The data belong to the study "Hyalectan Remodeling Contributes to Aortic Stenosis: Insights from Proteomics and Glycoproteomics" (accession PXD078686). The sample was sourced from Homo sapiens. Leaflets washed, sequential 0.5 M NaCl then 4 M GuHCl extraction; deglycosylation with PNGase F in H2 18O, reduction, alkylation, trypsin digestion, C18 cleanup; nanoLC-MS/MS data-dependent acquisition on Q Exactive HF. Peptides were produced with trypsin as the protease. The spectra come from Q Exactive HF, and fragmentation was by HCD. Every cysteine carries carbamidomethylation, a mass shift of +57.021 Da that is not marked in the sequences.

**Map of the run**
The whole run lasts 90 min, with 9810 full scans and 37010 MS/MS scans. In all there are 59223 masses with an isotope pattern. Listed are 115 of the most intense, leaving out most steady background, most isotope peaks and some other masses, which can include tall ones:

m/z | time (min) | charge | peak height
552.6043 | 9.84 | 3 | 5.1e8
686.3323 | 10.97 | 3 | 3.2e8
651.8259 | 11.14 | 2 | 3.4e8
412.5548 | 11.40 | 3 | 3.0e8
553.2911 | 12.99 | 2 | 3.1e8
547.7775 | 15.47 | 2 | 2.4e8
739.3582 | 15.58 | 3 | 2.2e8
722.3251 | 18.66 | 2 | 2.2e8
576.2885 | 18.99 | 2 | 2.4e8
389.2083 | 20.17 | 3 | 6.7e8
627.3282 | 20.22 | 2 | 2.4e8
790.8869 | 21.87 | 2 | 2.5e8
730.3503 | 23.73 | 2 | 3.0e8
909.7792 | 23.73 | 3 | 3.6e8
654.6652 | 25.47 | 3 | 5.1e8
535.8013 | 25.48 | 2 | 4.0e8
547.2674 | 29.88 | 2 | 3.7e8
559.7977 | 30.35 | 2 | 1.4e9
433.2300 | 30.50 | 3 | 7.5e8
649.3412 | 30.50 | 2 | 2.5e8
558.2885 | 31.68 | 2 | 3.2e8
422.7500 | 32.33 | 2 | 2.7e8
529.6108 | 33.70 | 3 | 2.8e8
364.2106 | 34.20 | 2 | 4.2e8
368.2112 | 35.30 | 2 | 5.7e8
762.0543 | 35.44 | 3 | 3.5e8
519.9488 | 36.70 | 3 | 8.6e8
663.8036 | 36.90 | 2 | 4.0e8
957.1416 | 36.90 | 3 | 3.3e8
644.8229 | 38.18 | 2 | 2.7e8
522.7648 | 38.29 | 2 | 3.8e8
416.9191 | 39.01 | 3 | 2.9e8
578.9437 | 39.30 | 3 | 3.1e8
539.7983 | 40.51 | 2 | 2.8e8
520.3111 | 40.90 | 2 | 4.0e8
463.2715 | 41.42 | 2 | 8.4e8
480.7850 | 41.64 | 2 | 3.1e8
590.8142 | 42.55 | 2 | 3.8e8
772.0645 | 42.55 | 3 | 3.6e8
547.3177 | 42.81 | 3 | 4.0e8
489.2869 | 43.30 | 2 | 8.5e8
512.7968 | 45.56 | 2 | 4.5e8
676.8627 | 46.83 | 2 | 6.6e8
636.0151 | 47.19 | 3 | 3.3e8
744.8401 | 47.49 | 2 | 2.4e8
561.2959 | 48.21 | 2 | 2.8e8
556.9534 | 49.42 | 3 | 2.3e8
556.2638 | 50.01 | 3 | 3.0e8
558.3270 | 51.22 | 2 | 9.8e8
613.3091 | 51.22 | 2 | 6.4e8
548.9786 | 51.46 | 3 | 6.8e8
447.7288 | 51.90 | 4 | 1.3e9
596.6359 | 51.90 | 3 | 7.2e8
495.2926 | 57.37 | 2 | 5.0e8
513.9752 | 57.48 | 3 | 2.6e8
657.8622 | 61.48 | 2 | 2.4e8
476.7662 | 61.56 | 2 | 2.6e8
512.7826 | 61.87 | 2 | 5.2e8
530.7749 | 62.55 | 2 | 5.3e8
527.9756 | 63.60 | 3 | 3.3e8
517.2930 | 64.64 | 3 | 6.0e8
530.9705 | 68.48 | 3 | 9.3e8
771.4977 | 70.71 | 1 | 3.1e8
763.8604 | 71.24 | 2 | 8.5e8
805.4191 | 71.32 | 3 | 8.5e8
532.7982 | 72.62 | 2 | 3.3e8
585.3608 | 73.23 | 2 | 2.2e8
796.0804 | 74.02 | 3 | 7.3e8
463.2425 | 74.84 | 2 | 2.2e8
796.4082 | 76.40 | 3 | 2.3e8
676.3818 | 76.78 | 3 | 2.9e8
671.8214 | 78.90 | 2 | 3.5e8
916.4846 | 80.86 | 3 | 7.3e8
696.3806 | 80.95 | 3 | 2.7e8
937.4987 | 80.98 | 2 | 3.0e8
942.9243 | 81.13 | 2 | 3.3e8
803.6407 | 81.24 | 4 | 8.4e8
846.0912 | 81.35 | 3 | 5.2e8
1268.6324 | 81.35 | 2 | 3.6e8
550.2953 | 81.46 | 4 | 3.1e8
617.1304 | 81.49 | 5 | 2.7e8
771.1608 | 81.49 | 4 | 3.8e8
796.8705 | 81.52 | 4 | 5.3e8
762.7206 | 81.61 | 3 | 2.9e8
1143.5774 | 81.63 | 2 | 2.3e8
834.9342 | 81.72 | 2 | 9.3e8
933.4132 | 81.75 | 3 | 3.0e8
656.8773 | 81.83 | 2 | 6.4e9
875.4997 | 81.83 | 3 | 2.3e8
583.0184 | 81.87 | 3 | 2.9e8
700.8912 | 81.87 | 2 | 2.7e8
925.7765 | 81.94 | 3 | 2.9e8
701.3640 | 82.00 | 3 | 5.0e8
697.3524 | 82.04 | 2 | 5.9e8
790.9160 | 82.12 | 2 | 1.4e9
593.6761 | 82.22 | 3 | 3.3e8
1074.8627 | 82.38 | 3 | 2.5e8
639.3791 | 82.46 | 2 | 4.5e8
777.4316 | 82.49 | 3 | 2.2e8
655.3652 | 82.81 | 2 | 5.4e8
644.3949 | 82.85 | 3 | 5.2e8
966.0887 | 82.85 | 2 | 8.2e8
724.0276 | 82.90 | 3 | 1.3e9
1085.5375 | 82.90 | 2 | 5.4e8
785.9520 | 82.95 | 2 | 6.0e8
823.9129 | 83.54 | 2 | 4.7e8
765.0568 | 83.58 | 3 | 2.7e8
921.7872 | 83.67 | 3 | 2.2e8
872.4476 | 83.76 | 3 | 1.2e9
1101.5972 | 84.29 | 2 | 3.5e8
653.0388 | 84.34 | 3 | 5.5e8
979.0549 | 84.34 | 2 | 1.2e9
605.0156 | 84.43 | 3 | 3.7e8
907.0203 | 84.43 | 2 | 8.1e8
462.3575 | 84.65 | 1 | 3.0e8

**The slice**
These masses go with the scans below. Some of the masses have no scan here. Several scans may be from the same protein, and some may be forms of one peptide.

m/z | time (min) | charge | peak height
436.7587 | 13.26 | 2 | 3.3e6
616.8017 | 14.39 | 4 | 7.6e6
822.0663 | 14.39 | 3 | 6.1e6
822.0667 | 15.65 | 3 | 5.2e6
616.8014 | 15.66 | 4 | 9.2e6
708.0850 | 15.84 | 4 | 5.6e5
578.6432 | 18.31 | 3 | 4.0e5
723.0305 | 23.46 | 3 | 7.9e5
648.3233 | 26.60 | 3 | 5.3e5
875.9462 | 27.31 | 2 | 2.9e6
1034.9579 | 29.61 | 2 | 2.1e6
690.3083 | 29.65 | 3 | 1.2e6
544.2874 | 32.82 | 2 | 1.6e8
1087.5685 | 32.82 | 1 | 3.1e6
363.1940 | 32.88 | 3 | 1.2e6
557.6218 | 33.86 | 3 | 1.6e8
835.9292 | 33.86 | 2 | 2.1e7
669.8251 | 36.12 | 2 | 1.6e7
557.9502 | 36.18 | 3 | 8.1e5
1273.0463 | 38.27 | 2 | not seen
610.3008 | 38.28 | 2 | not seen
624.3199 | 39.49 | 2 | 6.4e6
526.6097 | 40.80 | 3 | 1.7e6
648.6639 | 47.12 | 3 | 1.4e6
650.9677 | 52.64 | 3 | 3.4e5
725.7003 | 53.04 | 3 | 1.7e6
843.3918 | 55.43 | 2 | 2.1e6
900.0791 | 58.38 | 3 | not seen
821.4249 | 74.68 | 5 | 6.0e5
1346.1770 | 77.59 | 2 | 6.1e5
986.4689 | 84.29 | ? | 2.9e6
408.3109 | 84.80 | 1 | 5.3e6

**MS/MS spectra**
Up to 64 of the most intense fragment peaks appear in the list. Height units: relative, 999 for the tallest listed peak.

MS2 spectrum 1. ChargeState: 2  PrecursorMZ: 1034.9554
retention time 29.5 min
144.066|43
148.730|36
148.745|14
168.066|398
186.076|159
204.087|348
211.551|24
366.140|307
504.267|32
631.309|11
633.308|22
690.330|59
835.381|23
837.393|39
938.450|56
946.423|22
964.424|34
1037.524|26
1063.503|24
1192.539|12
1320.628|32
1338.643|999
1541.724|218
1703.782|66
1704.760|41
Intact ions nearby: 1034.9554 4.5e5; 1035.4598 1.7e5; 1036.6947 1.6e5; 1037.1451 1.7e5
Likeliest peptide: ATEVTFGEEVEK and O-linked sugar of composition HexNAc2Hex2 (+730.264 Da), position not fixed by the fragments, fairly high, 90%
Annotation: Y0 at 1338.643, HexNAc-2H2O at 168.066, HexNAc at 204.087, HexHexNAc at 366.140, Y1 at 1541.724, HexNAc-H2O at 186.076, y6 at 690.330, y8 at 938.450, HexNAc fragment at 144.066, y7 at 837.393, b9 at 964.424, y4 at 504.267, y9 at 1037.524, b10 at 1063.503, b8 at 835.381, y5 at 633.308, b9-H2O at 946.423, b11 at 1192.539, b6-H2O at 631.309

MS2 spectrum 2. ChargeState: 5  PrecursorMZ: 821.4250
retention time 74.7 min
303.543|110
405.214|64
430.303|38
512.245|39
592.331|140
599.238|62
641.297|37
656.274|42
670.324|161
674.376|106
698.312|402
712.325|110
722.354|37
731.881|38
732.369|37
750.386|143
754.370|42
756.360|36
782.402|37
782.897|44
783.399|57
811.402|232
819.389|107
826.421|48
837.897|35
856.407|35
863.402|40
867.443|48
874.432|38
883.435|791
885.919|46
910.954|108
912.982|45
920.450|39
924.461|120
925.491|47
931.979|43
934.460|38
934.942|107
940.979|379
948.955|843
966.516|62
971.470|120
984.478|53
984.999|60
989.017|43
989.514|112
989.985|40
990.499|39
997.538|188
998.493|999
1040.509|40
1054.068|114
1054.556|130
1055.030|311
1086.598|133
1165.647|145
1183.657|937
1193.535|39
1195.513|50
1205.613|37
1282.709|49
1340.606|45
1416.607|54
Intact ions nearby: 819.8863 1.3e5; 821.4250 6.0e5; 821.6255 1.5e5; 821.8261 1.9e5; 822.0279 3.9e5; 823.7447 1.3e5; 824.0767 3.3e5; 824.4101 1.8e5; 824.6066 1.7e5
Likeliest peptide: KPPLIDREPGEETTSDMVIIGESTSHVPPTTLEDIVAK with an M+1 precursor, fairly high, 90%
Annotation: b18++ at 998.493, y11 at 1183.657, b17++ at 948.955, b16++ at 883.435, y18++ at 940.979, b19++ at 1055.030, y19++ at 997.538, y11-H2O at 1165.647, y11++ at 592.331, y10 at 1086.598, y20++ at 1054.068, y19-NH3++ 13C at 989.514, y6 at 674.376, b14++ 13C2 at 783.399, y12 at 1282.709, b14++ 13C at 782.897, y18-H2O++ at 931.979, y19-NH3++ at 989.017, b18-NH3++ at 989.985, b13++ at 731.881, y4 at 430.303, b16-H2O++ at 874.432, b14++ at 782.402

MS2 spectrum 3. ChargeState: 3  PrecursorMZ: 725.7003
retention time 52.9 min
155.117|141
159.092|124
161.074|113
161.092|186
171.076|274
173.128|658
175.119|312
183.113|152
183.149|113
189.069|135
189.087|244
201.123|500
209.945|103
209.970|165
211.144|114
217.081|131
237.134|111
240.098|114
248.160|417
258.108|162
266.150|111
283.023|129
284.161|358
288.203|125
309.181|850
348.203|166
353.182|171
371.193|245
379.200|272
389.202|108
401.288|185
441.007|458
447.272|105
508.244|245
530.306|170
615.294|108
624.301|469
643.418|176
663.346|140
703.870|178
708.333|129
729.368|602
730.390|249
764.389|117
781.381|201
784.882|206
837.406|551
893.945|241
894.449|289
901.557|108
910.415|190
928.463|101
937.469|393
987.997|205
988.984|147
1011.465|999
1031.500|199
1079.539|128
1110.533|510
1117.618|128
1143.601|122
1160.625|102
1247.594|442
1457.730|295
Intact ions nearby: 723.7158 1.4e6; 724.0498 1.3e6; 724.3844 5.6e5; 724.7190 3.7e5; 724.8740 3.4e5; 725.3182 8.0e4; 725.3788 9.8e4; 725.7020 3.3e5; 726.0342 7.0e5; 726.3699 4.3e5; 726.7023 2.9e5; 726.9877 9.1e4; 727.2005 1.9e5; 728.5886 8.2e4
Likeliest peptide: LSTSLSEPIHVTESSVEMTK, high, 99%
Annotation: y9 at 1011.465, a2 at 173.128, y13++ at 729.368, y15++ at 837.406, y10 at 1110.533, b2 at 201.123, y11++ at 624.301, y11 at 1247.594, y2 at 248.160, y17++ at 937.469, b3-H2O at 284.161, y13 at 1457.730, y16++ 13C at 894.449, int. ST-H2O at 171.076, y3 at 379.200, y4 at 508.244, b4-H2O at 371.193, int. ST at 189.087, y16++ at 893.945, y18++ at 987.997, y7 at 781.381, y19++ at 1031.500, y8 at 910.415, int. ST-CO at 161.092, int. PIH at 348.203, b2-H2O at 183.113, int. SE at 217.081, int. PI at 211.144, int. PI-CO at 183.149, int. HV at 237.134, y11-H2O++ at 615.294, b4 at 389.202, int. PIHV at 447.272, y17-H2O++ at 928.463

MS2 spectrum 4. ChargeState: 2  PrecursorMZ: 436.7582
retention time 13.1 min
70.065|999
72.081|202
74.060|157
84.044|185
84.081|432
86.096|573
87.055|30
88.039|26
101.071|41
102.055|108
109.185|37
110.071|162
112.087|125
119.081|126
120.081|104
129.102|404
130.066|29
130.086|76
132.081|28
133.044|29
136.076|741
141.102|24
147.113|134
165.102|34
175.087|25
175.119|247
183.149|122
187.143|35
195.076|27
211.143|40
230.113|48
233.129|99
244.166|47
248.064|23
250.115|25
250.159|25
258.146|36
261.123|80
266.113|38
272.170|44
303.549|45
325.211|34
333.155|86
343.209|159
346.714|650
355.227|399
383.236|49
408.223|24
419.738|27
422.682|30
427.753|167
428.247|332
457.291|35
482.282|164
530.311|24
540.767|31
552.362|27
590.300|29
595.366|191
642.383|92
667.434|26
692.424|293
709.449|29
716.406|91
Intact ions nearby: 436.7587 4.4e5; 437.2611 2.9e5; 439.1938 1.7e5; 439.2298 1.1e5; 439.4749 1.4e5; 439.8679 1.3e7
Likeliest peptide: YPIRAPR, high, 99%
Annotation: imm. P at 70.065, imm. Y at 136.076, y6-NH3++ at 346.714, imm. L/I at 86.096, y6++ at 355.227, parent-NH3++ at 428.247, y6-NH3 at 692.424, y1 at 175.119, y5-NH3 at 595.366, parent-H2O++ at 427.753, y4-NH3 at 482.282, y3 at 343.209, imm. R-NH3 at 112.087, int. PI-CO at 183.149, a2 at 233.129, b2 at 261.123, y2 at 272.170, int. PI at 211.143, y6 at 709.449, y4++ at 250.159, b4 at 530.311

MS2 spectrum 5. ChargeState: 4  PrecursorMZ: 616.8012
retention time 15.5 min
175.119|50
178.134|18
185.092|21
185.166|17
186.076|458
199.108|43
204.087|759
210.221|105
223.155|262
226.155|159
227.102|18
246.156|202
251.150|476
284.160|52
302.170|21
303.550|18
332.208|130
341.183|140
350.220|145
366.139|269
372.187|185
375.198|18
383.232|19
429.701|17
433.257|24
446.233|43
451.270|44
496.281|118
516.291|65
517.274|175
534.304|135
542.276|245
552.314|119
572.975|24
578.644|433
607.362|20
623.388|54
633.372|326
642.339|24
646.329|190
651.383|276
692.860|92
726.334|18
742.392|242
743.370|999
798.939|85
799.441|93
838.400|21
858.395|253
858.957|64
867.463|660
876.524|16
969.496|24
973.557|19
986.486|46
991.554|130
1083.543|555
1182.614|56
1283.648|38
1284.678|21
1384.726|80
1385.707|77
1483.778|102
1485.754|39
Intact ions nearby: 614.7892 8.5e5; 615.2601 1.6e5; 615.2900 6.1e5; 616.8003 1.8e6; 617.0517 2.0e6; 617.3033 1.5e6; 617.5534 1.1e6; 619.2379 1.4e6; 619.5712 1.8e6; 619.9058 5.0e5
Likeliest peptide: HLVTTVPKDPEAAEAR, carrying O-linked sugar of composition HexNAc2Hex2 (+730.264 Da) at an undetermined site, fairly high, 90%
Annotation: y7 at 743.370, HexNAc at 204.087, Y0++ at 867.463, y10 at 1083.543, b2 at 251.150, HexNAc-H2O at 186.076, Y0+++ at 578.644, b6-H2O at 633.372, b6 at 651.383, HexHexNAc at 366.139, a2 at 223.155, y8 at 858.395, y10++ at 542.276, y14++ at 742.392, y2 at 246.156, y7++ at 372.187, y5 at 517.274, int. PK at 226.155, b3 at 350.220, int. PKD at 341.183, b5-H2O at 534.304, b3-H2O at 332.208, b9 at 991.554, b5 at 552.314, b9++ at 496.281, y14 at 1483.778, y15++ 13C at 799.441, y13++ at 692.860, y15++ at 798.939, y11 at 1182.614, a6 at 623.388, int. VTT-H2O at 284.160, y1 at 175.119, y9 at 986.486, b4 at 451.270, y4 at 446.233, int. PE-CO at 199.108, y12 at 1283.648, y12++ at 642.339, b4-H2O at 433.257, int. VTT at 302.170, b9-H2O at 973.557, y7-NH3 at 726.334, y3 at 375.198, int. PE at 227.102, y8++ at 429.701, b8 at 876.524

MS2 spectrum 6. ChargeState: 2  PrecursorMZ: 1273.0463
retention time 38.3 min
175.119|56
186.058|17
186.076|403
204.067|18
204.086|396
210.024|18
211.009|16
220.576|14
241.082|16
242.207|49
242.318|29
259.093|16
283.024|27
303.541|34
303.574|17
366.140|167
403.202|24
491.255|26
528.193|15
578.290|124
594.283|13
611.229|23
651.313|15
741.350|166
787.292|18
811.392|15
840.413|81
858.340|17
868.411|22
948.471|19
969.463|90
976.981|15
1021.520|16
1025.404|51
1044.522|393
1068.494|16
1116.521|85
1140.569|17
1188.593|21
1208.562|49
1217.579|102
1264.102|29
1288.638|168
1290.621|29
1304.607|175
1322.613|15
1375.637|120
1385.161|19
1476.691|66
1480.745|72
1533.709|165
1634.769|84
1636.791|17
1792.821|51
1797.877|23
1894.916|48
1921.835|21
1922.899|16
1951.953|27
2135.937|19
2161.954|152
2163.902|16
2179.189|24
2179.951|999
Likeliest peptide: EEEGTTGTASTFEVYSSTQR with O-linked sugar of composition HexNAc1Hex1 (+365.132 Da) (unlocalised), fairly high, 90%
Annotation: Y0 at 2179.951, HexNAc-H2O at 186.076, HexNAc at 204.086, y11 at 1304.607, HexHexNAc at 366.140, y6 at 741.350, y14 at 1533.709, y5 at 578.290, y12 at 1375.637, y10 at 1217.579, y8 at 969.463, y9 at 1116.521, y15 at 1634.769, y7 at 840.413, y13 at 1476.691, y1 at 175.119, y17 at 1792.821, y4 at 491.255, y16++ at 868.411, b9-H2O at 858.340, b2 at 259.093, b2-H2O at 241.082, b5-H2O at 528.193

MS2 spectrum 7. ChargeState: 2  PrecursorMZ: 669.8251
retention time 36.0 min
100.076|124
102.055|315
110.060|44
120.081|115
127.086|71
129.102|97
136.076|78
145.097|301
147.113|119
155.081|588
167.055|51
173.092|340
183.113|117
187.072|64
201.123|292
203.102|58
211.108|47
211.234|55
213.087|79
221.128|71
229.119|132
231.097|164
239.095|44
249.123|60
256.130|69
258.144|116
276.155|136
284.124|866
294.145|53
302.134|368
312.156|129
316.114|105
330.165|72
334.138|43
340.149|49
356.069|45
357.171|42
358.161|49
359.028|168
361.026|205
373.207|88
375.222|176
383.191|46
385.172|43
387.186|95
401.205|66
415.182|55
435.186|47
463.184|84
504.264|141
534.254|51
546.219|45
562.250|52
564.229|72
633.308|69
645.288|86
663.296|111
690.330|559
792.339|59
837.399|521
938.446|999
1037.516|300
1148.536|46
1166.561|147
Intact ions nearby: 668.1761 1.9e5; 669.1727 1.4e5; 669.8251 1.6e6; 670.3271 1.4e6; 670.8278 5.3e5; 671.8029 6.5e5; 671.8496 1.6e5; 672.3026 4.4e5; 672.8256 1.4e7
Likeliest peptide: ATEVTFGEEVEK, high, 99%
Annotation: y8 at 938.446, b3-H2O at 284.124, b2-H2O at 155.081, y6 at 690.330, y7 at 837.399, b3 at 302.134, b2 at 173.092, imm. E at 102.055, a2 at 145.097, y9 at 1037.516, int. VT at 201.123, y3 at 375.222, int. TE at 231.097, y10 at 1166.561, y4 at 504.264, y2 at 276.155, int. EV at 229.119, int. TEV-H2O at 312.156, y1 at 147.113, int. VT-H2O at 183.113, y2-H2O at 258.144, imm. F at 120.081, int. GEE at 316.114, y1-H2O at 129.102, a4 at 373.207, int. FGEE at 463.184, int. TE-H2O at 213.087, int. TEV at 330.165, int. TF-CO at 221.128, y5 at 633.308, b4 at 401.205, int. GE at 187.072, int. TF at 249.123, int. TE-CO at 203.102, int. GEEV at 415.182, int. EEV at 358.161, int. EEV-H2O at 340.149, int. EV-H2O at 211.108, int. TFGE at 435.186, b4-H2O at 383.191, int. FGE at 334.138

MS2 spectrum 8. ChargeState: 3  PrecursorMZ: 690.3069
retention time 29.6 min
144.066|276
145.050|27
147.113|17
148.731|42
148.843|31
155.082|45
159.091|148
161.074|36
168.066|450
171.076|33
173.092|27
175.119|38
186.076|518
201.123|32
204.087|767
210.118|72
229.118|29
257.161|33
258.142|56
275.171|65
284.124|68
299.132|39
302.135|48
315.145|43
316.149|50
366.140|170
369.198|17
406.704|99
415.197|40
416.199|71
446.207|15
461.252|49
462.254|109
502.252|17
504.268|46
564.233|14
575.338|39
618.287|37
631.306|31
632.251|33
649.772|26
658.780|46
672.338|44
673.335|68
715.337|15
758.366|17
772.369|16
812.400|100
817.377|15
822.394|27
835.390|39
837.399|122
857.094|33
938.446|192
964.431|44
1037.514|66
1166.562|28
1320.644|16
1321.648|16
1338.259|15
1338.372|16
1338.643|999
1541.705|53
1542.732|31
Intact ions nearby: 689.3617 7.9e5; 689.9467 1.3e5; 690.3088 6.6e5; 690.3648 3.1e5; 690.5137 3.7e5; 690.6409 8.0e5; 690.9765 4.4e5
Likeliest peptide: ATEVTFGEEVEK + O-linked sugar of composition HexNAc2Hex2 (+730.264 Da) (site open), fairly high, 90%
Annotation: Y0 at 1338.643, HexNAc at 204.087, HexNAc-H2O at 186.076, HexNAc-2H2O at 168.066, HexNAc fragment at 144.066, y8 at 938.446, HexHexNAc at 366.140, y7 at 837.399, b3-H2O at 284.124, y9 at 1037.514, y2-H2O at 258.142, b3 at 302.135, y4 at 504.268, b2-H2O at 155.082, b9 at 964.431, b8 at 835.390, int. VT at 201.123, b6-H2O at 631.306, int. EV at 229.118, y10 at 1166.562, b2 at 173.092, y1 at 147.113, b5 at 502.252, b8-H2O at 817.377

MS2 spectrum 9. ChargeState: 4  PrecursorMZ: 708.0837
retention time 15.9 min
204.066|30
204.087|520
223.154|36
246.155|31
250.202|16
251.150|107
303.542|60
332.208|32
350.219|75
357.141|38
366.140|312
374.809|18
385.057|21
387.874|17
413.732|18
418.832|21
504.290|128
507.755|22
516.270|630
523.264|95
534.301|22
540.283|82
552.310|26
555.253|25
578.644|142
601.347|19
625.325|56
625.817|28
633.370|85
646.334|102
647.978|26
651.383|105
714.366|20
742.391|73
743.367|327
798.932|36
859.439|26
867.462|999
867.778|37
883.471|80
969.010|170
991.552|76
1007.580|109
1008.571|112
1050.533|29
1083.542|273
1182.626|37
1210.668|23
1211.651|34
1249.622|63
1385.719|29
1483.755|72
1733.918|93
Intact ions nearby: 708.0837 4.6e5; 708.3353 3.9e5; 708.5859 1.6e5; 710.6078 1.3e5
Likeliest peptide: HLVTTVPKDPEAAEAR with O-linked sugar of composition HexNAc3Hex3 (+1095.397 Da) (unlocalised), fairly high, 90%
Annotation: Y0++ at 867.462, HexNAc at 204.087, y7 at 743.367, HexHexNAc at 366.140, y10 at 1083.542, Y1++ at 969.010, Y0+++ at 578.644, b2 at 251.150, b6 at 651.383, Y1+++ at 646.334, Y0 at 1733.918, b6-H2O at 633.370, b9 at 991.552, b3 at 350.219, y14++ at 742.391, a2 at 223.154, y15++ at 798.932, b3-H2O at 332.208, y2 at 246.155, b5 at 552.310, b5-H2O at 534.301

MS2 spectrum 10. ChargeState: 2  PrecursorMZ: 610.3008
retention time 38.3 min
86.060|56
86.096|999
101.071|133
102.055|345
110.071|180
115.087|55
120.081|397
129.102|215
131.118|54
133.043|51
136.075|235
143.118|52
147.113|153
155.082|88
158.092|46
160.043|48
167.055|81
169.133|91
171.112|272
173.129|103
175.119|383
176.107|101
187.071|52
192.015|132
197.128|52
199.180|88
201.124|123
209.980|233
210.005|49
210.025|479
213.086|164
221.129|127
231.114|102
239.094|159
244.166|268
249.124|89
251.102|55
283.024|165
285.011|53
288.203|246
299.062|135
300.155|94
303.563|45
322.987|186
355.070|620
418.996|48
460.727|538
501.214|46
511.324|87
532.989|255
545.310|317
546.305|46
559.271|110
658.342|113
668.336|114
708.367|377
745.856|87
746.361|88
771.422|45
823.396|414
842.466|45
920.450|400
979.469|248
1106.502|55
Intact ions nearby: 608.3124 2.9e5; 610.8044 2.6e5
Likeliest peptide: LGEPN(deam)YGAEIR, high, 99%
Annotation: imm. L/I at 86.096, y8++ at 460.727, y7 at 823.396, y8 at 920.450, y1 at 175.119, y6 at 708.367, imm. E at 102.055, y5 at 545.310, b2 at 171.112, y2 at 288.203, imm. Y at 136.075, b3 at 300.155, y10 at 1106.502, a2 at 143.118, y1-NH3 at 158.092

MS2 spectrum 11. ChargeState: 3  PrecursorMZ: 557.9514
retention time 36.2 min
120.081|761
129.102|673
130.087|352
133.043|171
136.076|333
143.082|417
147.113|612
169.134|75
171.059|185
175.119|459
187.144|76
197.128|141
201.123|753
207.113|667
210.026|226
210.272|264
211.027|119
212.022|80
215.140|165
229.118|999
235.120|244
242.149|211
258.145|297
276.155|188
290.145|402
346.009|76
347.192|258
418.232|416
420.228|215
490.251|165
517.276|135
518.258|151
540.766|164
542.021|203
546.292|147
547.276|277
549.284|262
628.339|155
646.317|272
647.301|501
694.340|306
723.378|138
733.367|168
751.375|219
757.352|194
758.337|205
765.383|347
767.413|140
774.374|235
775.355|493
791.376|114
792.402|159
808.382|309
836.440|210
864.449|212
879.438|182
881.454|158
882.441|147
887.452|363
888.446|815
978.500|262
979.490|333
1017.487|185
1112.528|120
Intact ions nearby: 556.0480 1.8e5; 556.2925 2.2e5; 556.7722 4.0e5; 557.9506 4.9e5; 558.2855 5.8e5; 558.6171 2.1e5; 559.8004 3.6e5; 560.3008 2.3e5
Likeliest peptide: AATSRYTLNFEAAQ(deam)K, high, 99%
Annotation: imm. F at 120.081, y1-H2O at 129.102, y1 at 147.113, b2 at 143.082, y4 at 418.232, y1-NH3 at 130.087, y13++ at 765.383, imm. Y at 136.076, y7 at 808.382, y6 at 694.340, y2-H2O at 258.145, y5 at 547.276, b9 at 978.500, y3 at 347.192, b7 at 751.375, b8 at 864.449, y2 at 276.155, b7-H2O at 733.367, a7 at 723.378

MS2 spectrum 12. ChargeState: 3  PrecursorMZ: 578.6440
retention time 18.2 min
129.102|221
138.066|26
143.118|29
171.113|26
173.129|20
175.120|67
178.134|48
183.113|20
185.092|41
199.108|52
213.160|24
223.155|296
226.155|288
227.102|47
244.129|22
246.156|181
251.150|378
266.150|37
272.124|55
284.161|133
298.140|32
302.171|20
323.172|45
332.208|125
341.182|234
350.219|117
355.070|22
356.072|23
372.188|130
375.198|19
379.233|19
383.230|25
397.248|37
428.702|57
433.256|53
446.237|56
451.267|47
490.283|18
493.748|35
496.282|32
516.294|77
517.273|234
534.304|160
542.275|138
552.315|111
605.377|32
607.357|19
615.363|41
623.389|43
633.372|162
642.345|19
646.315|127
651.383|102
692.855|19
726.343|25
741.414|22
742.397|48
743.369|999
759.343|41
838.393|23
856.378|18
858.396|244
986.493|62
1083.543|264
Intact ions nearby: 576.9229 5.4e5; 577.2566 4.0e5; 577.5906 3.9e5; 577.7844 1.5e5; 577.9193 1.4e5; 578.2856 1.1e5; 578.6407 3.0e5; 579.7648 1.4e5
Likeliest peptide: HLVTTVPKDPEAAEAR, high, 99%
Annotation: y7 at 743.369, b2 at 251.150, a2 at 223.155, int. PK at 226.155, y10 at 1083.543, y8 at 858.396, y5 at 517.273, int. PKD at 341.182, y2 at 246.156, b6-H2O at 633.372, b5-H2O at 534.304, y10++ at 542.275, int. VTT-H2O at 284.161, y7++ at 372.188, y6 at 646.315, b3-H2O at 332.208, b3 at 350.219, b5 at 552.315, b6 at 651.383, y1 at 175.120, y9 at 986.493, y4 at 446.237, int. EAA at 272.124, b4-H2O at 433.256, int. PE-CO at 199.108, y14++ at 742.397, b4 at 451.267, int. PE at 227.102, a6 at 623.389, y9++ at 493.748, int. PEA at 298.140, b9++ at 496.282, y7-NH3 at 726.343, int. LV at 213.160, int. KD at 244.129, int. VTT at 302.171, y3 at 375.198, y13++ at 692.855

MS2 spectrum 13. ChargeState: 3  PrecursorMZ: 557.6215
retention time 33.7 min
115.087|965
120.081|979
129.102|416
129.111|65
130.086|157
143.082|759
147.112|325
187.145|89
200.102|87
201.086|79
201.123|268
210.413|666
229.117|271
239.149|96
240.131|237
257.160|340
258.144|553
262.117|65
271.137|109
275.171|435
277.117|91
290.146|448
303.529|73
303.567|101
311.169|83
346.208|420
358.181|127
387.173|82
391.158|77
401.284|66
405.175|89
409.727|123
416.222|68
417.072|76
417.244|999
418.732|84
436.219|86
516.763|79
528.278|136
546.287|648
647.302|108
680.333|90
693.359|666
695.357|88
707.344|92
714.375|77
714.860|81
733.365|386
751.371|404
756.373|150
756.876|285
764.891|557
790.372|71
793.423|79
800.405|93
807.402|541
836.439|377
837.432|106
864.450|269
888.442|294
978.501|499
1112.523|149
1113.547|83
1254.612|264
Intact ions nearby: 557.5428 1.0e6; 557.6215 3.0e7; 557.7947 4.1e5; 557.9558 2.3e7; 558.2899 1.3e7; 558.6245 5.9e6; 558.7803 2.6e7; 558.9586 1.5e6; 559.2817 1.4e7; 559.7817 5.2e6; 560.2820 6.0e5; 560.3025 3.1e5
Against scan 11, this peptide measures about 0.99 Da lighter. Recurring here: that scan's b2, b7, b8, b9 and y1. Moved by the same mass: scan 11's y2 to 275.171, y3 to 346.208, y4 to 417.244, y5 to 546.287, y6 to 693.359.
Likeliest peptide: AATSRYTLNFEAAQK, high, 99%
Annotation: y4 at 417.244, imm. F at 120.081, a2 at 115.087, b2 at 143.082, y6 at 693.359, y5 at 546.287, y13++ at 764.891, y2-NH3 at 258.144, y7 at 807.402, b9 at 978.501, y2 at 275.171, y3 at 346.208, y1-H2O at 129.102, b7 at 751.371, b7-H2O at 733.365, y2-H2O at 257.160, y1 at 147.112, b8 at 864.450, b11 at 1254.612, y1-NH3 at 130.086, y13-NH3++ at 756.373, y5-H2O at 528.278, int. AAQ at 271.137, y14++ at 800.405, int. FE at 277.117, int. AQ at 200.102, int. EA at 201.086, int. NFE at 391.158, y12++ at 714.375, y7-NH3 at 790.372, int. ATSR at 416.222, int. NF at 262.117

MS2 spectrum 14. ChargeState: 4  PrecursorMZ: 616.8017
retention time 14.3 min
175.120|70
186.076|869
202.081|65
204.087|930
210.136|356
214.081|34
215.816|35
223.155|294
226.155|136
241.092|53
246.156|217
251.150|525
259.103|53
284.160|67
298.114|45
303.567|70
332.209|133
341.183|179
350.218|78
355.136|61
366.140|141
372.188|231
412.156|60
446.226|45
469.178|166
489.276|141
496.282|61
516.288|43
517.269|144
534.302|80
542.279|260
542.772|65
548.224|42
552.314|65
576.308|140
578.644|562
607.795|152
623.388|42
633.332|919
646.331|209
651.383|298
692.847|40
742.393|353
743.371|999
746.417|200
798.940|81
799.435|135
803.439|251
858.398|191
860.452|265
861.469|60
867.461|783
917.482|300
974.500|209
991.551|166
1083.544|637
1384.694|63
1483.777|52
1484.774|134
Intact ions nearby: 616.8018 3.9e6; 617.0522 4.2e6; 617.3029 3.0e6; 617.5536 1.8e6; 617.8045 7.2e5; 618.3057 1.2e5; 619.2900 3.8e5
Likeliest peptide: HLVTTVPKDPEAAEAR with O-linked sugar of composition HexNAc2Hex2 (+730.264 Da) (unlocalised), fairly high, 90%
Annotation: y7 at 743.371, HexNAc at 204.087, y12-H2O++ at 633.332, HexNAc-H2O at 186.076, Y0++ at 867.461, y10 at 1083.544, Y0+++ at 578.644, b2 at 251.150, y14++ at 742.393, b6 at 651.383, a2 at 223.155, y10++ at 542.279, y7++ at 372.188, y2 at 246.156, Y1+++ at 646.331, y8 at 858.398, int. PKD at 341.183, b9 at 991.551, y5 at 517.269, HexHexNAc at 366.140, int. PK at 226.155, y15++ 13C at 799.435, b3-H2O at 332.209, y15++ at 798.940, b5-H2O at 534.302, b3 at 350.218, y1 at 175.120, b5 at 552.314, y13 at 1384.694, b9++ at 496.282, y14 at 1483.777, a6 at 623.388, y13++ at 692.847

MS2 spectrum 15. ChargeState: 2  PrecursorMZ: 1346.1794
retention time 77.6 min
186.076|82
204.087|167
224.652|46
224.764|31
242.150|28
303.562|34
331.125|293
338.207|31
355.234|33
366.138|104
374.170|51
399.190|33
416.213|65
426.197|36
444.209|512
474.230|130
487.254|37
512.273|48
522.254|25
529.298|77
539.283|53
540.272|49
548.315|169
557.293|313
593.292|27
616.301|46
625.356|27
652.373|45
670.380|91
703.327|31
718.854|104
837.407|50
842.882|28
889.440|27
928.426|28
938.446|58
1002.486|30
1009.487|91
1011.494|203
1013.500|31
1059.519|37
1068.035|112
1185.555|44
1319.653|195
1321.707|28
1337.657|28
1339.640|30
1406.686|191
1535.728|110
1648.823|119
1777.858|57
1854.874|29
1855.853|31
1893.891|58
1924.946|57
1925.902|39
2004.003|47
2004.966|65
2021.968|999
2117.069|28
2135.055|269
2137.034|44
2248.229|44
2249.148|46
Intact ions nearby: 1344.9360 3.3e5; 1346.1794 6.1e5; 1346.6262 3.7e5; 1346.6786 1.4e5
Likeliest peptide: SDQLILPFELESPNVATSSDSGTRK, high, 99%
Annotation: y19 at 2021.968, b4 at 444.209, b5 at 557.293, b3 at 331.125, y20 at 2135.055, y19++ at 1011.494, y13 at 1319.653, y14 at 1406.686, y5 at 548.315, y16 at 1648.823, y20++ at 1068.035, y15 at 1535.728, y10 at 1009.487, b6 at 670.380, a5 at 529.298, a4 at 416.213, y19-NH3 at 2004.966, y9 at 938.446, y17 at 1777.858, b5-H2O at 539.283, int. PFE at 374.170, y8 at 837.407, b5-NH3 at 540.272, int. PFELE at 616.301, y20-NH3++ at 1059.519, int. LPFE at 487.254, b4-H2O at 426.197, int. QLI at 355.234, int. PFELES at 703.327, y19-H2O++ at 1002.486, int. QL at 242.150, y20-H2O at 2117.069, parent-NH3++ at 1337.657, y17++ at 889.440

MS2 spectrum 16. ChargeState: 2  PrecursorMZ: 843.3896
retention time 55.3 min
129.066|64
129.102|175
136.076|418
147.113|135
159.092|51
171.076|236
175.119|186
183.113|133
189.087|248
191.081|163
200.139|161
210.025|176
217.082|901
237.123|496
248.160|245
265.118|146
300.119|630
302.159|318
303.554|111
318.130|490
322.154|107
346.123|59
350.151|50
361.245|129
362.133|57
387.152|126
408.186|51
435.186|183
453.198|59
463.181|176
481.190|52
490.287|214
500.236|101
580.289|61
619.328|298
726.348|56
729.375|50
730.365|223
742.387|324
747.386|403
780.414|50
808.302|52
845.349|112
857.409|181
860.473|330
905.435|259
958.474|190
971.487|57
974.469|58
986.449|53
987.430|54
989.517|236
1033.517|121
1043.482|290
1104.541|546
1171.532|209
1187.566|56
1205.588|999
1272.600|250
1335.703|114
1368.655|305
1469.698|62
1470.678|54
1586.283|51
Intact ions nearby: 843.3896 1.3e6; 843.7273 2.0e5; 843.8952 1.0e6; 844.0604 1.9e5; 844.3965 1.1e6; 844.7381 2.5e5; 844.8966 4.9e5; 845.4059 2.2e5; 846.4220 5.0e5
Likeliest peptide: TDTYTDEIQEEITK, high, 99%
Annotation: y10 at 1205.588, b2 at 217.082, b3-H2O at 300.119, y9 at 1104.541, int. TY-CO at 237.123, b3 at 318.130, imm. Y at 136.076, y6 at 747.386, y7 at 860.473, y11 at 1368.655, y5 at 619.328, a2 at 189.087, y2 at 248.160, y8 at 989.517, y6-NH3 at 730.365, y4 at 490.287, b4-H2O at 463.181, y1-H2O at 129.102, int. TY at 265.118, y1 at 147.113, y3 at 361.245, int. QEE at 387.152, int. EIQE at 500.236, y12 at 1469.698, int. TDE at 346.123, a4 at 453.198, y12-H2O++ at 726.348, b7-H2O at 808.302, b4 at 481.190, y6-H2O at 729.375

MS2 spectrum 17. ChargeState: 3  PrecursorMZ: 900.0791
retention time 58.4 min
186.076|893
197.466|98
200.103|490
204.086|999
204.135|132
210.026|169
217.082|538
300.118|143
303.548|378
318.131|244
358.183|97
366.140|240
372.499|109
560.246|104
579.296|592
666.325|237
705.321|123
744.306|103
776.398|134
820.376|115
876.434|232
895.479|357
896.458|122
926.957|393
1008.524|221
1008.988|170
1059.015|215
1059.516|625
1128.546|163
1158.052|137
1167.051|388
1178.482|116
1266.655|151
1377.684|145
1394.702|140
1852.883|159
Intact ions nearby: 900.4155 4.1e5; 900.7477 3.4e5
Likeliest peptide: TDTYTDEIQEEITKSPFMGK and O-linked sugar of composition HexNAc1Hex1 (+365.132 Da), position not fixed by the fragments, fairly high, 90%
Annotation: HexNAc at 204.086, HexNAc-H2O at 186.076, y5 at 579.296, b2 at 217.082, y16++ at 926.957, Y0++ at 1167.051, y8 at 895.479, b3 at 318.131, HexHexNAc at 366.140, y6 at 666.325, y15++ at 876.434, y18++ at 1059.015, y16 at 1852.883, y11 at 1266.655, y12-NH3 at 1377.684, b3-H2O at 300.118, y12 at 1394.702, y2 at 204.135, b10-H2O at 1178.482

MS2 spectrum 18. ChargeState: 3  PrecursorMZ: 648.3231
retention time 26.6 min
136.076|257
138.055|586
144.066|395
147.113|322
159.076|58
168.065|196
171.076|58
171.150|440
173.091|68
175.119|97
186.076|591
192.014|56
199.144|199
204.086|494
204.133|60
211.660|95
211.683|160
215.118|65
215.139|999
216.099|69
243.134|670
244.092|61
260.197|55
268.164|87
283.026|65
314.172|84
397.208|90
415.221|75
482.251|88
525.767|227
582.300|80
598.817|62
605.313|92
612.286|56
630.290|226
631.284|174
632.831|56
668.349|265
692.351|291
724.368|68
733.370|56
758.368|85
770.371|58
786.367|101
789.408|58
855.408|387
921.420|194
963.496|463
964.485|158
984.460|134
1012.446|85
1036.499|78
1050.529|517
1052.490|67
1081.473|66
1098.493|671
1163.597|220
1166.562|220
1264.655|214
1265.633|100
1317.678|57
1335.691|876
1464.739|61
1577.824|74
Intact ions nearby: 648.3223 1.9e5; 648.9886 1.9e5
Likeliest peptide: LEATISPETMRTTK with O-linked sugar of composition HexNAc1Hex1 (+365.132 Da) (unlocalised), fairly high, 90%
Annotation: a2 at 215.139, y12 at 1335.691, b2 at 243.134, HexNAc-H2O at 186.076, HexNAc fragment at 138.055, y9 at 1050.529, HexNAc at 204.086, y8 at 963.496, HexNAc fragment at 144.066, y1 at 147.113, y12++ at 668.349, y9++ at 525.767, y10 at 1163.597, y11 at 1264.655, HexNAc-2H2O at 168.065, b4-H2O at 397.208, y8++ at 482.251, b3 at 314.172, y10++ at 582.300, b4 at 415.221, Y0 at 1577.824, int. AT at 173.091, y13-NH3++ at 724.368, y13 at 1464.739, Y0++ at 789.408, y12-H2O at 1317.678, y11++ at 632.831

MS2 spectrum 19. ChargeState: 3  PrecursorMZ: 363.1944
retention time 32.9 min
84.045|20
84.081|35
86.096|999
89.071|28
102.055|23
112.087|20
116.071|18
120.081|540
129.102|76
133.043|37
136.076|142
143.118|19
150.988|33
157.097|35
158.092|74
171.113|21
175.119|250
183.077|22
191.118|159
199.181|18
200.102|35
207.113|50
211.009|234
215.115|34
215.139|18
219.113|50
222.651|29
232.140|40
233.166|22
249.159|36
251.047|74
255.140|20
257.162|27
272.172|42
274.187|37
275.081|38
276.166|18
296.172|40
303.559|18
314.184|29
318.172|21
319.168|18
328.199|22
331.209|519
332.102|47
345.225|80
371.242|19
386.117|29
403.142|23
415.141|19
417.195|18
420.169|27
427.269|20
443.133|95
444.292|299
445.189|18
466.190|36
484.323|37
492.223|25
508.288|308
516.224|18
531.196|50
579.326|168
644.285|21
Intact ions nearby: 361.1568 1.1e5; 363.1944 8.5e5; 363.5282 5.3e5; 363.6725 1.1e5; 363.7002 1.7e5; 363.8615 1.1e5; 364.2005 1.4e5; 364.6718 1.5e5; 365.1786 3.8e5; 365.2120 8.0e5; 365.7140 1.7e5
Likeliest peptide: AQCGGGLLGVR, high, 99%
Annotation: imm. L/I at 86.096, y3 at 331.209, y4 at 444.292, y1 at 175.119, int. GV-CO at 129.102, y1-NH3 at 158.092, b6 at 531.196, int. CGGG at 332.102, int. CGG at 275.081, imm. C(cam) at 133.043, y2 at 274.187, b2 at 200.102, int. GV at 157.097, y4++ at 222.651, y3-NH3 at 314.184, y2-NH3 at 257.162, int. QCGG at 403.142, b2-NH3 at 183.077, int. GL at 171.113, b7 at 644.285, imm. Q-NH3 at 84.045, y4-NH3 at 427.269, imm. R-NH3 at 112.087, int. GL-CO at 143.118

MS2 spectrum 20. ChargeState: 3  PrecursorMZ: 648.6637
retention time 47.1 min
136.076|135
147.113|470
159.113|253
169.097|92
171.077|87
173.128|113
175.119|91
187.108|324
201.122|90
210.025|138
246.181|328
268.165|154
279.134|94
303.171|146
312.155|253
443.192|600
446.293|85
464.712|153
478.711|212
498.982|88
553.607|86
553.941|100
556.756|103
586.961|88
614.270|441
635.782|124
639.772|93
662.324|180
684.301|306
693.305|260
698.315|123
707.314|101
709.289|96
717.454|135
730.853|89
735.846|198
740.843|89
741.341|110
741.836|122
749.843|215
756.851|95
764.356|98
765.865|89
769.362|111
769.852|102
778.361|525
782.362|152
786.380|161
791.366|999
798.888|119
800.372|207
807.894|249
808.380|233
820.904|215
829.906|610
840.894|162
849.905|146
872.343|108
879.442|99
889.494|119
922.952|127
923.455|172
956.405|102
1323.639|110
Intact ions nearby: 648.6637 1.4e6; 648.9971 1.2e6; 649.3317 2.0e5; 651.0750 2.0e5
Likeliest peptide: VSVPTHPEAVGDASLTVVK, carrying a calcium ion in place of two protons (+37.947 Da) at an undetermined site, fairly high, 90%
Annotation: b16-H2O++ at 791.366, y16++ at 829.906, b8++ at 443.192, y1 at 147.113, b12++ at 614.270, y2 at 246.181, b2 at 187.108, b14-H2O++ at 684.301, b14++ at 693.305, a2 at 159.113, b15++ at 749.843, y16-H2O++ at 820.904, b9++ at 478.711, b16++ at 800.372, y13++ at 662.324, y18++ 13C at 923.455, b17-H2O++ at 840.894, b3-H2O at 268.165, b17++ at 849.905, y7 at 717.454, y18++ at 922.952, b15-H2O++ 13C2 at 741.836, y9 at 889.494, y3++ at 173.128, b15-H2O++ 13C at 741.341, y13 at 1323.639, b11++ at 556.756, b9 at 956.405, y16+++ 13C at 553.941, y17++ at 879.442, b2-H2O at 169.097, int. SL at 201.122, y14++ at 730.853, b15-H2O++ at 740.843, y16+++ at 553.607, y4 at 446.293

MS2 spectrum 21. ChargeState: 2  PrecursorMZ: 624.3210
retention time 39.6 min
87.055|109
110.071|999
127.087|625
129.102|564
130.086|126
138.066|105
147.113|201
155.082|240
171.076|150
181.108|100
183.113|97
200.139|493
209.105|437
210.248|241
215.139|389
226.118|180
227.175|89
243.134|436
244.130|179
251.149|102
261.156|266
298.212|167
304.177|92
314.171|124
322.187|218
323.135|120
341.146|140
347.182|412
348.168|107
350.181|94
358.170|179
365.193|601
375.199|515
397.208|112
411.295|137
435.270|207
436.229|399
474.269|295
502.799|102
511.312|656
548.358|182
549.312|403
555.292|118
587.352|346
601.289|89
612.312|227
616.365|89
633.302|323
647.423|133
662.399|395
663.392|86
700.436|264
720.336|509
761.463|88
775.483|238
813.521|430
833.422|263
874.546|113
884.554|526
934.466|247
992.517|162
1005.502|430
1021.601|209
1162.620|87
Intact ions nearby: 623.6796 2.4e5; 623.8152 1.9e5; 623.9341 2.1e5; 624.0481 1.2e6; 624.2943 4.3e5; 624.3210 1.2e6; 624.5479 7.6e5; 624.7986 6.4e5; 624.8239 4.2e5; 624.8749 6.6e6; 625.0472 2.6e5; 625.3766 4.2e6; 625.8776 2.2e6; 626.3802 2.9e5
Likeliest peptide: LEATISPETMR, high, 99%
Annotation: y6 at 720.336, b2 at 243.134, y9 at 1005.502, a2 at 215.139, y5 at 633.302, y7 at 833.422, y8 at 934.466, b3 at 314.171, b4-H2O at 397.208
Another precursor seems to contribute: NLHALILVNNK (2+), giving y1 at 147.113, y2 at 261.156, b3 at 365.193, y3 at 375.199, b4 at 436.229, y4 at 474.269, b5 at 549.312, y5 at 587.352, b6 at 662.399, y6 at 700.436, b7 at 775.483, y7 at 813.521, b8 at 874.546, y8 at 884.554

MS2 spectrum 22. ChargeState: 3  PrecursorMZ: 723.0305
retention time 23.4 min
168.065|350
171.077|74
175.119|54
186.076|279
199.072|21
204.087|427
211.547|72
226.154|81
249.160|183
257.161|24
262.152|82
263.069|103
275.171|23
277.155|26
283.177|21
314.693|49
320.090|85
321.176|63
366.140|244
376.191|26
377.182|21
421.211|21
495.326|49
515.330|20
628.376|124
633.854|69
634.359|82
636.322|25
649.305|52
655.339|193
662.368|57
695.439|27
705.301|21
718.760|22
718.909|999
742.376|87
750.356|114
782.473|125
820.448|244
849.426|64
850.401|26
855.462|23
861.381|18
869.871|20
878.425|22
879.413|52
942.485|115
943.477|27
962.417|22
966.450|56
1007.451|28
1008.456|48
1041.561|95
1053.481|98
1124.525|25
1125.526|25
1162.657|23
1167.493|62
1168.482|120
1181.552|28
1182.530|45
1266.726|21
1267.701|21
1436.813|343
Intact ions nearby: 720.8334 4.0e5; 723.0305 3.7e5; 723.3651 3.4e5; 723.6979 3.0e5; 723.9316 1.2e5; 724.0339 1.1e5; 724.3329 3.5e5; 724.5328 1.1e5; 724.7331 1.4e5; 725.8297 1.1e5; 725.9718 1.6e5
Likeliest peptide: IGPKVSLSPGPEQK plus O-linked sugar of composition HexNAc2Hex2 (+730.264 Da), site not determined, fairly high, 90%
Annotation: Y0++ at 718.909, HexNAc at 204.087, HexNAc-2H2O at 168.065, Y0 at 1436.813, HexNAc-H2O at 186.076, HexHexNAc at 366.140, Y1++ at 820.448, y6 at 655.339, b8 at 782.473, y9 at 942.485, y10 at 1041.561, y7 at 742.376, y12++ 13C at 634.359, int. PK at 226.154, y12++ at 633.854, y13++ at 662.368, b5 at 495.326, b7 at 695.439, y2-H2O at 257.161, y2 at 275.171, b12 at 1162.657, y8 at 855.462, y12 at 1266.726, int. GPK at 283.177

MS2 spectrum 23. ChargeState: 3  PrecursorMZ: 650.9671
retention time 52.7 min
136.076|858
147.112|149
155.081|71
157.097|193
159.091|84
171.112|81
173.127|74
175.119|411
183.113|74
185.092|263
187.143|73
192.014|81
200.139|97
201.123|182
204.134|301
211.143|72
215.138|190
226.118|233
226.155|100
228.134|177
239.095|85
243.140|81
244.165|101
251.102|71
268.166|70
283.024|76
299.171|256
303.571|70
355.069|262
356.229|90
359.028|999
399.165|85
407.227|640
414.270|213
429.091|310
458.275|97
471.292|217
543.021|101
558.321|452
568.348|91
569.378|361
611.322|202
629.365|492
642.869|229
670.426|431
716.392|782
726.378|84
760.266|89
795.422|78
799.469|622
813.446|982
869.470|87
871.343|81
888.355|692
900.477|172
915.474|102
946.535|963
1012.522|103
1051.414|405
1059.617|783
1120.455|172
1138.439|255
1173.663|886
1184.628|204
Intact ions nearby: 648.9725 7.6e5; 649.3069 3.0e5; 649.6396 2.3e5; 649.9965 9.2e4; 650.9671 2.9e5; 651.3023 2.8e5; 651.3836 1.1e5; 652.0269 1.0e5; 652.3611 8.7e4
Likeliest peptide: KPWDMDDYSPSASGPLGK, high, 99%
Annotation: y9 at 813.446, imm. Y at 136.076, y8 at 716.392, b7 at 888.355, y9++ at 407.227, y7 at 629.365, y6 at 558.321, b8 at 1051.414, y2 at 204.134, int. SP at 185.092, b9 at 1138.439, y5 at 471.292, y4 at 414.270, int. SP-CO at 157.097, y10 at 900.477, y1 at 147.112, b2 at 226.155, int. PWD at 399.165, imm. W at 159.091, int. LG at 171.112, int. PL at 211.143, int. YS at 251.102, int. GP at 155.081, int. GPL at 268.166
Another precursor seems to contribute: KNLFETPILAR (2+), giving y1 at 175.119, b3 at 356.229, y5 at 569.378, y6 at 670.426, y7 at 799.469, y8 at 946.535, y9 at 1059.617, y10 at 1173.663

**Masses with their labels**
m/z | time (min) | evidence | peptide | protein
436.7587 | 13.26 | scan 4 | YPIRAPR | VCAN
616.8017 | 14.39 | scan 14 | HLVTTVPKDPEAAEAR + O-linked sugar of composition HexNAc2Hex2 (+730.264 Da) (site open) | VCAN
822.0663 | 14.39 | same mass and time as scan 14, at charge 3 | HLVTTVPKDPEAAEAR, carrying O-linked sugar of composition HexNAc2Hex2 (+730.264 Da) at an undetermined site | VCAN
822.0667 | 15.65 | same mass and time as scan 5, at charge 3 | HLVTTVPKDPEAAEAR plus O-linked sugar of composition HexNAc2Hex2 (+730.264 Da), site not determined | VCAN
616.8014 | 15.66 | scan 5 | HLVTTVPKDPEAAEAR and O-linked sugar of composition HexNAc2Hex2 (+730.264 Da), position not fixed by the fragments | VCAN
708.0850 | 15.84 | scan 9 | HLVTTVPKDPEAAEAR and O-linked sugar of composition HexNAc3Hex3 (+1095.397 Da), position not fixed by the fragments | VCAN
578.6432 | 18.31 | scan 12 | HLVTTVPKDPEAAEAR | VCAN
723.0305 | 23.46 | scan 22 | IGPKVSLSPGPEQK plus O-linked sugar of composition HexNAc2Hex2 (+730.264 Da), site not determined | VCAN
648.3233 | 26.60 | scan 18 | LEATISPETMRTTK plus O-linked sugar of composition HexNAc1Hex1 (+365.132 Da), site not determined | VCAN
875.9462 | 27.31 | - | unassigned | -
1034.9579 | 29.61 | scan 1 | ATEVTFGEEVEK with O-linked sugar of composition HexNAc2Hex2 (+730.264 Da) (unlocalised) | VCAN
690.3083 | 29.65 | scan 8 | ATEVTFGEEVEK plus O-linked sugar of composition HexNAc2Hex2 (+730.264 Da), site not determined | VCAN
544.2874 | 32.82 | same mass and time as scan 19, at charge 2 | AQCGGGLLGVR | VCAN
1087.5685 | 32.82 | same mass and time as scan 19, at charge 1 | AQCGGGLLGVR | VCAN
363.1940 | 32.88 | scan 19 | AQCGGGLLGVR | VCAN
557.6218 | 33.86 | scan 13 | AATSRYTLNFEAAQK | VCAN
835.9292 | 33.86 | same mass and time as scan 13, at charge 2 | AATSRYTLNFEAAQK | VCAN
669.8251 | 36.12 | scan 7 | ATEVTFGEEVEK | VCAN
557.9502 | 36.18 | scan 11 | AATSRYTLNFEAAQ(deam)K | VCAN
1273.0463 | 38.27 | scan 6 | EEEGTTGTASTFEVYSSTQR with O-linked sugar of composition HexNAc1Hex1 (+365.132 Da); the site is not settled | VCAN
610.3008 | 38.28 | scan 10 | LGEPN(deam)YGAEIR | VCAN
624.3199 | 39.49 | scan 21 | LEATISPETMR | VCAN
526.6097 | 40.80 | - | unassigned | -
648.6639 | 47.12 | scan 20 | VSVPTHPEAVGDASLTVVK and a calcium ion in place of two protons (+37.947 Da), position not fixed by the fragments | VCAN
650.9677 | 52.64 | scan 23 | KPWDMDDYSPSASGPLGK | VCAN
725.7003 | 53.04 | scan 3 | LSTSLSEPIHVTESSVEMTK | VCAN
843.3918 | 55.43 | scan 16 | TDTYTDEIQEEITK | VCAN
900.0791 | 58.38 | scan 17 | TDTYTDEIQEEITKSPFMGK plus O-linked sugar of composition HexNAc1Hex1 (+365.132 Da), site not determined | VCAN
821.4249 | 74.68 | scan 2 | KPPLIDREPGEETTSDMVIIGESTSHVPPTTLEDIVAK with an M+1 precursor | VCAN
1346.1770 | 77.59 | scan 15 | SDQLILPFELESPNVATSSDSGTRK | VCAN
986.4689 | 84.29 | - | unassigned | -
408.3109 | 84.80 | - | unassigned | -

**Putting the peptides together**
- Scans 1, 2, 3, 4, 5, 6, 7, 8, 9, 10, 11, 12, 13, 14, 15, 16, 17, 18, 19, 20, 21, 22 and 23: 17 peptides of Versican core protein (VCAN, P13611). These scans cover residues 101-119, 156-170, 208-214, 313-323, 432-449, 696-715, 726-745, 1012-1025, 1126-1139, 1232-1269, 1415-1430, 1565-1576, 1727-1771 and 1912-1922 of its 3396 residues.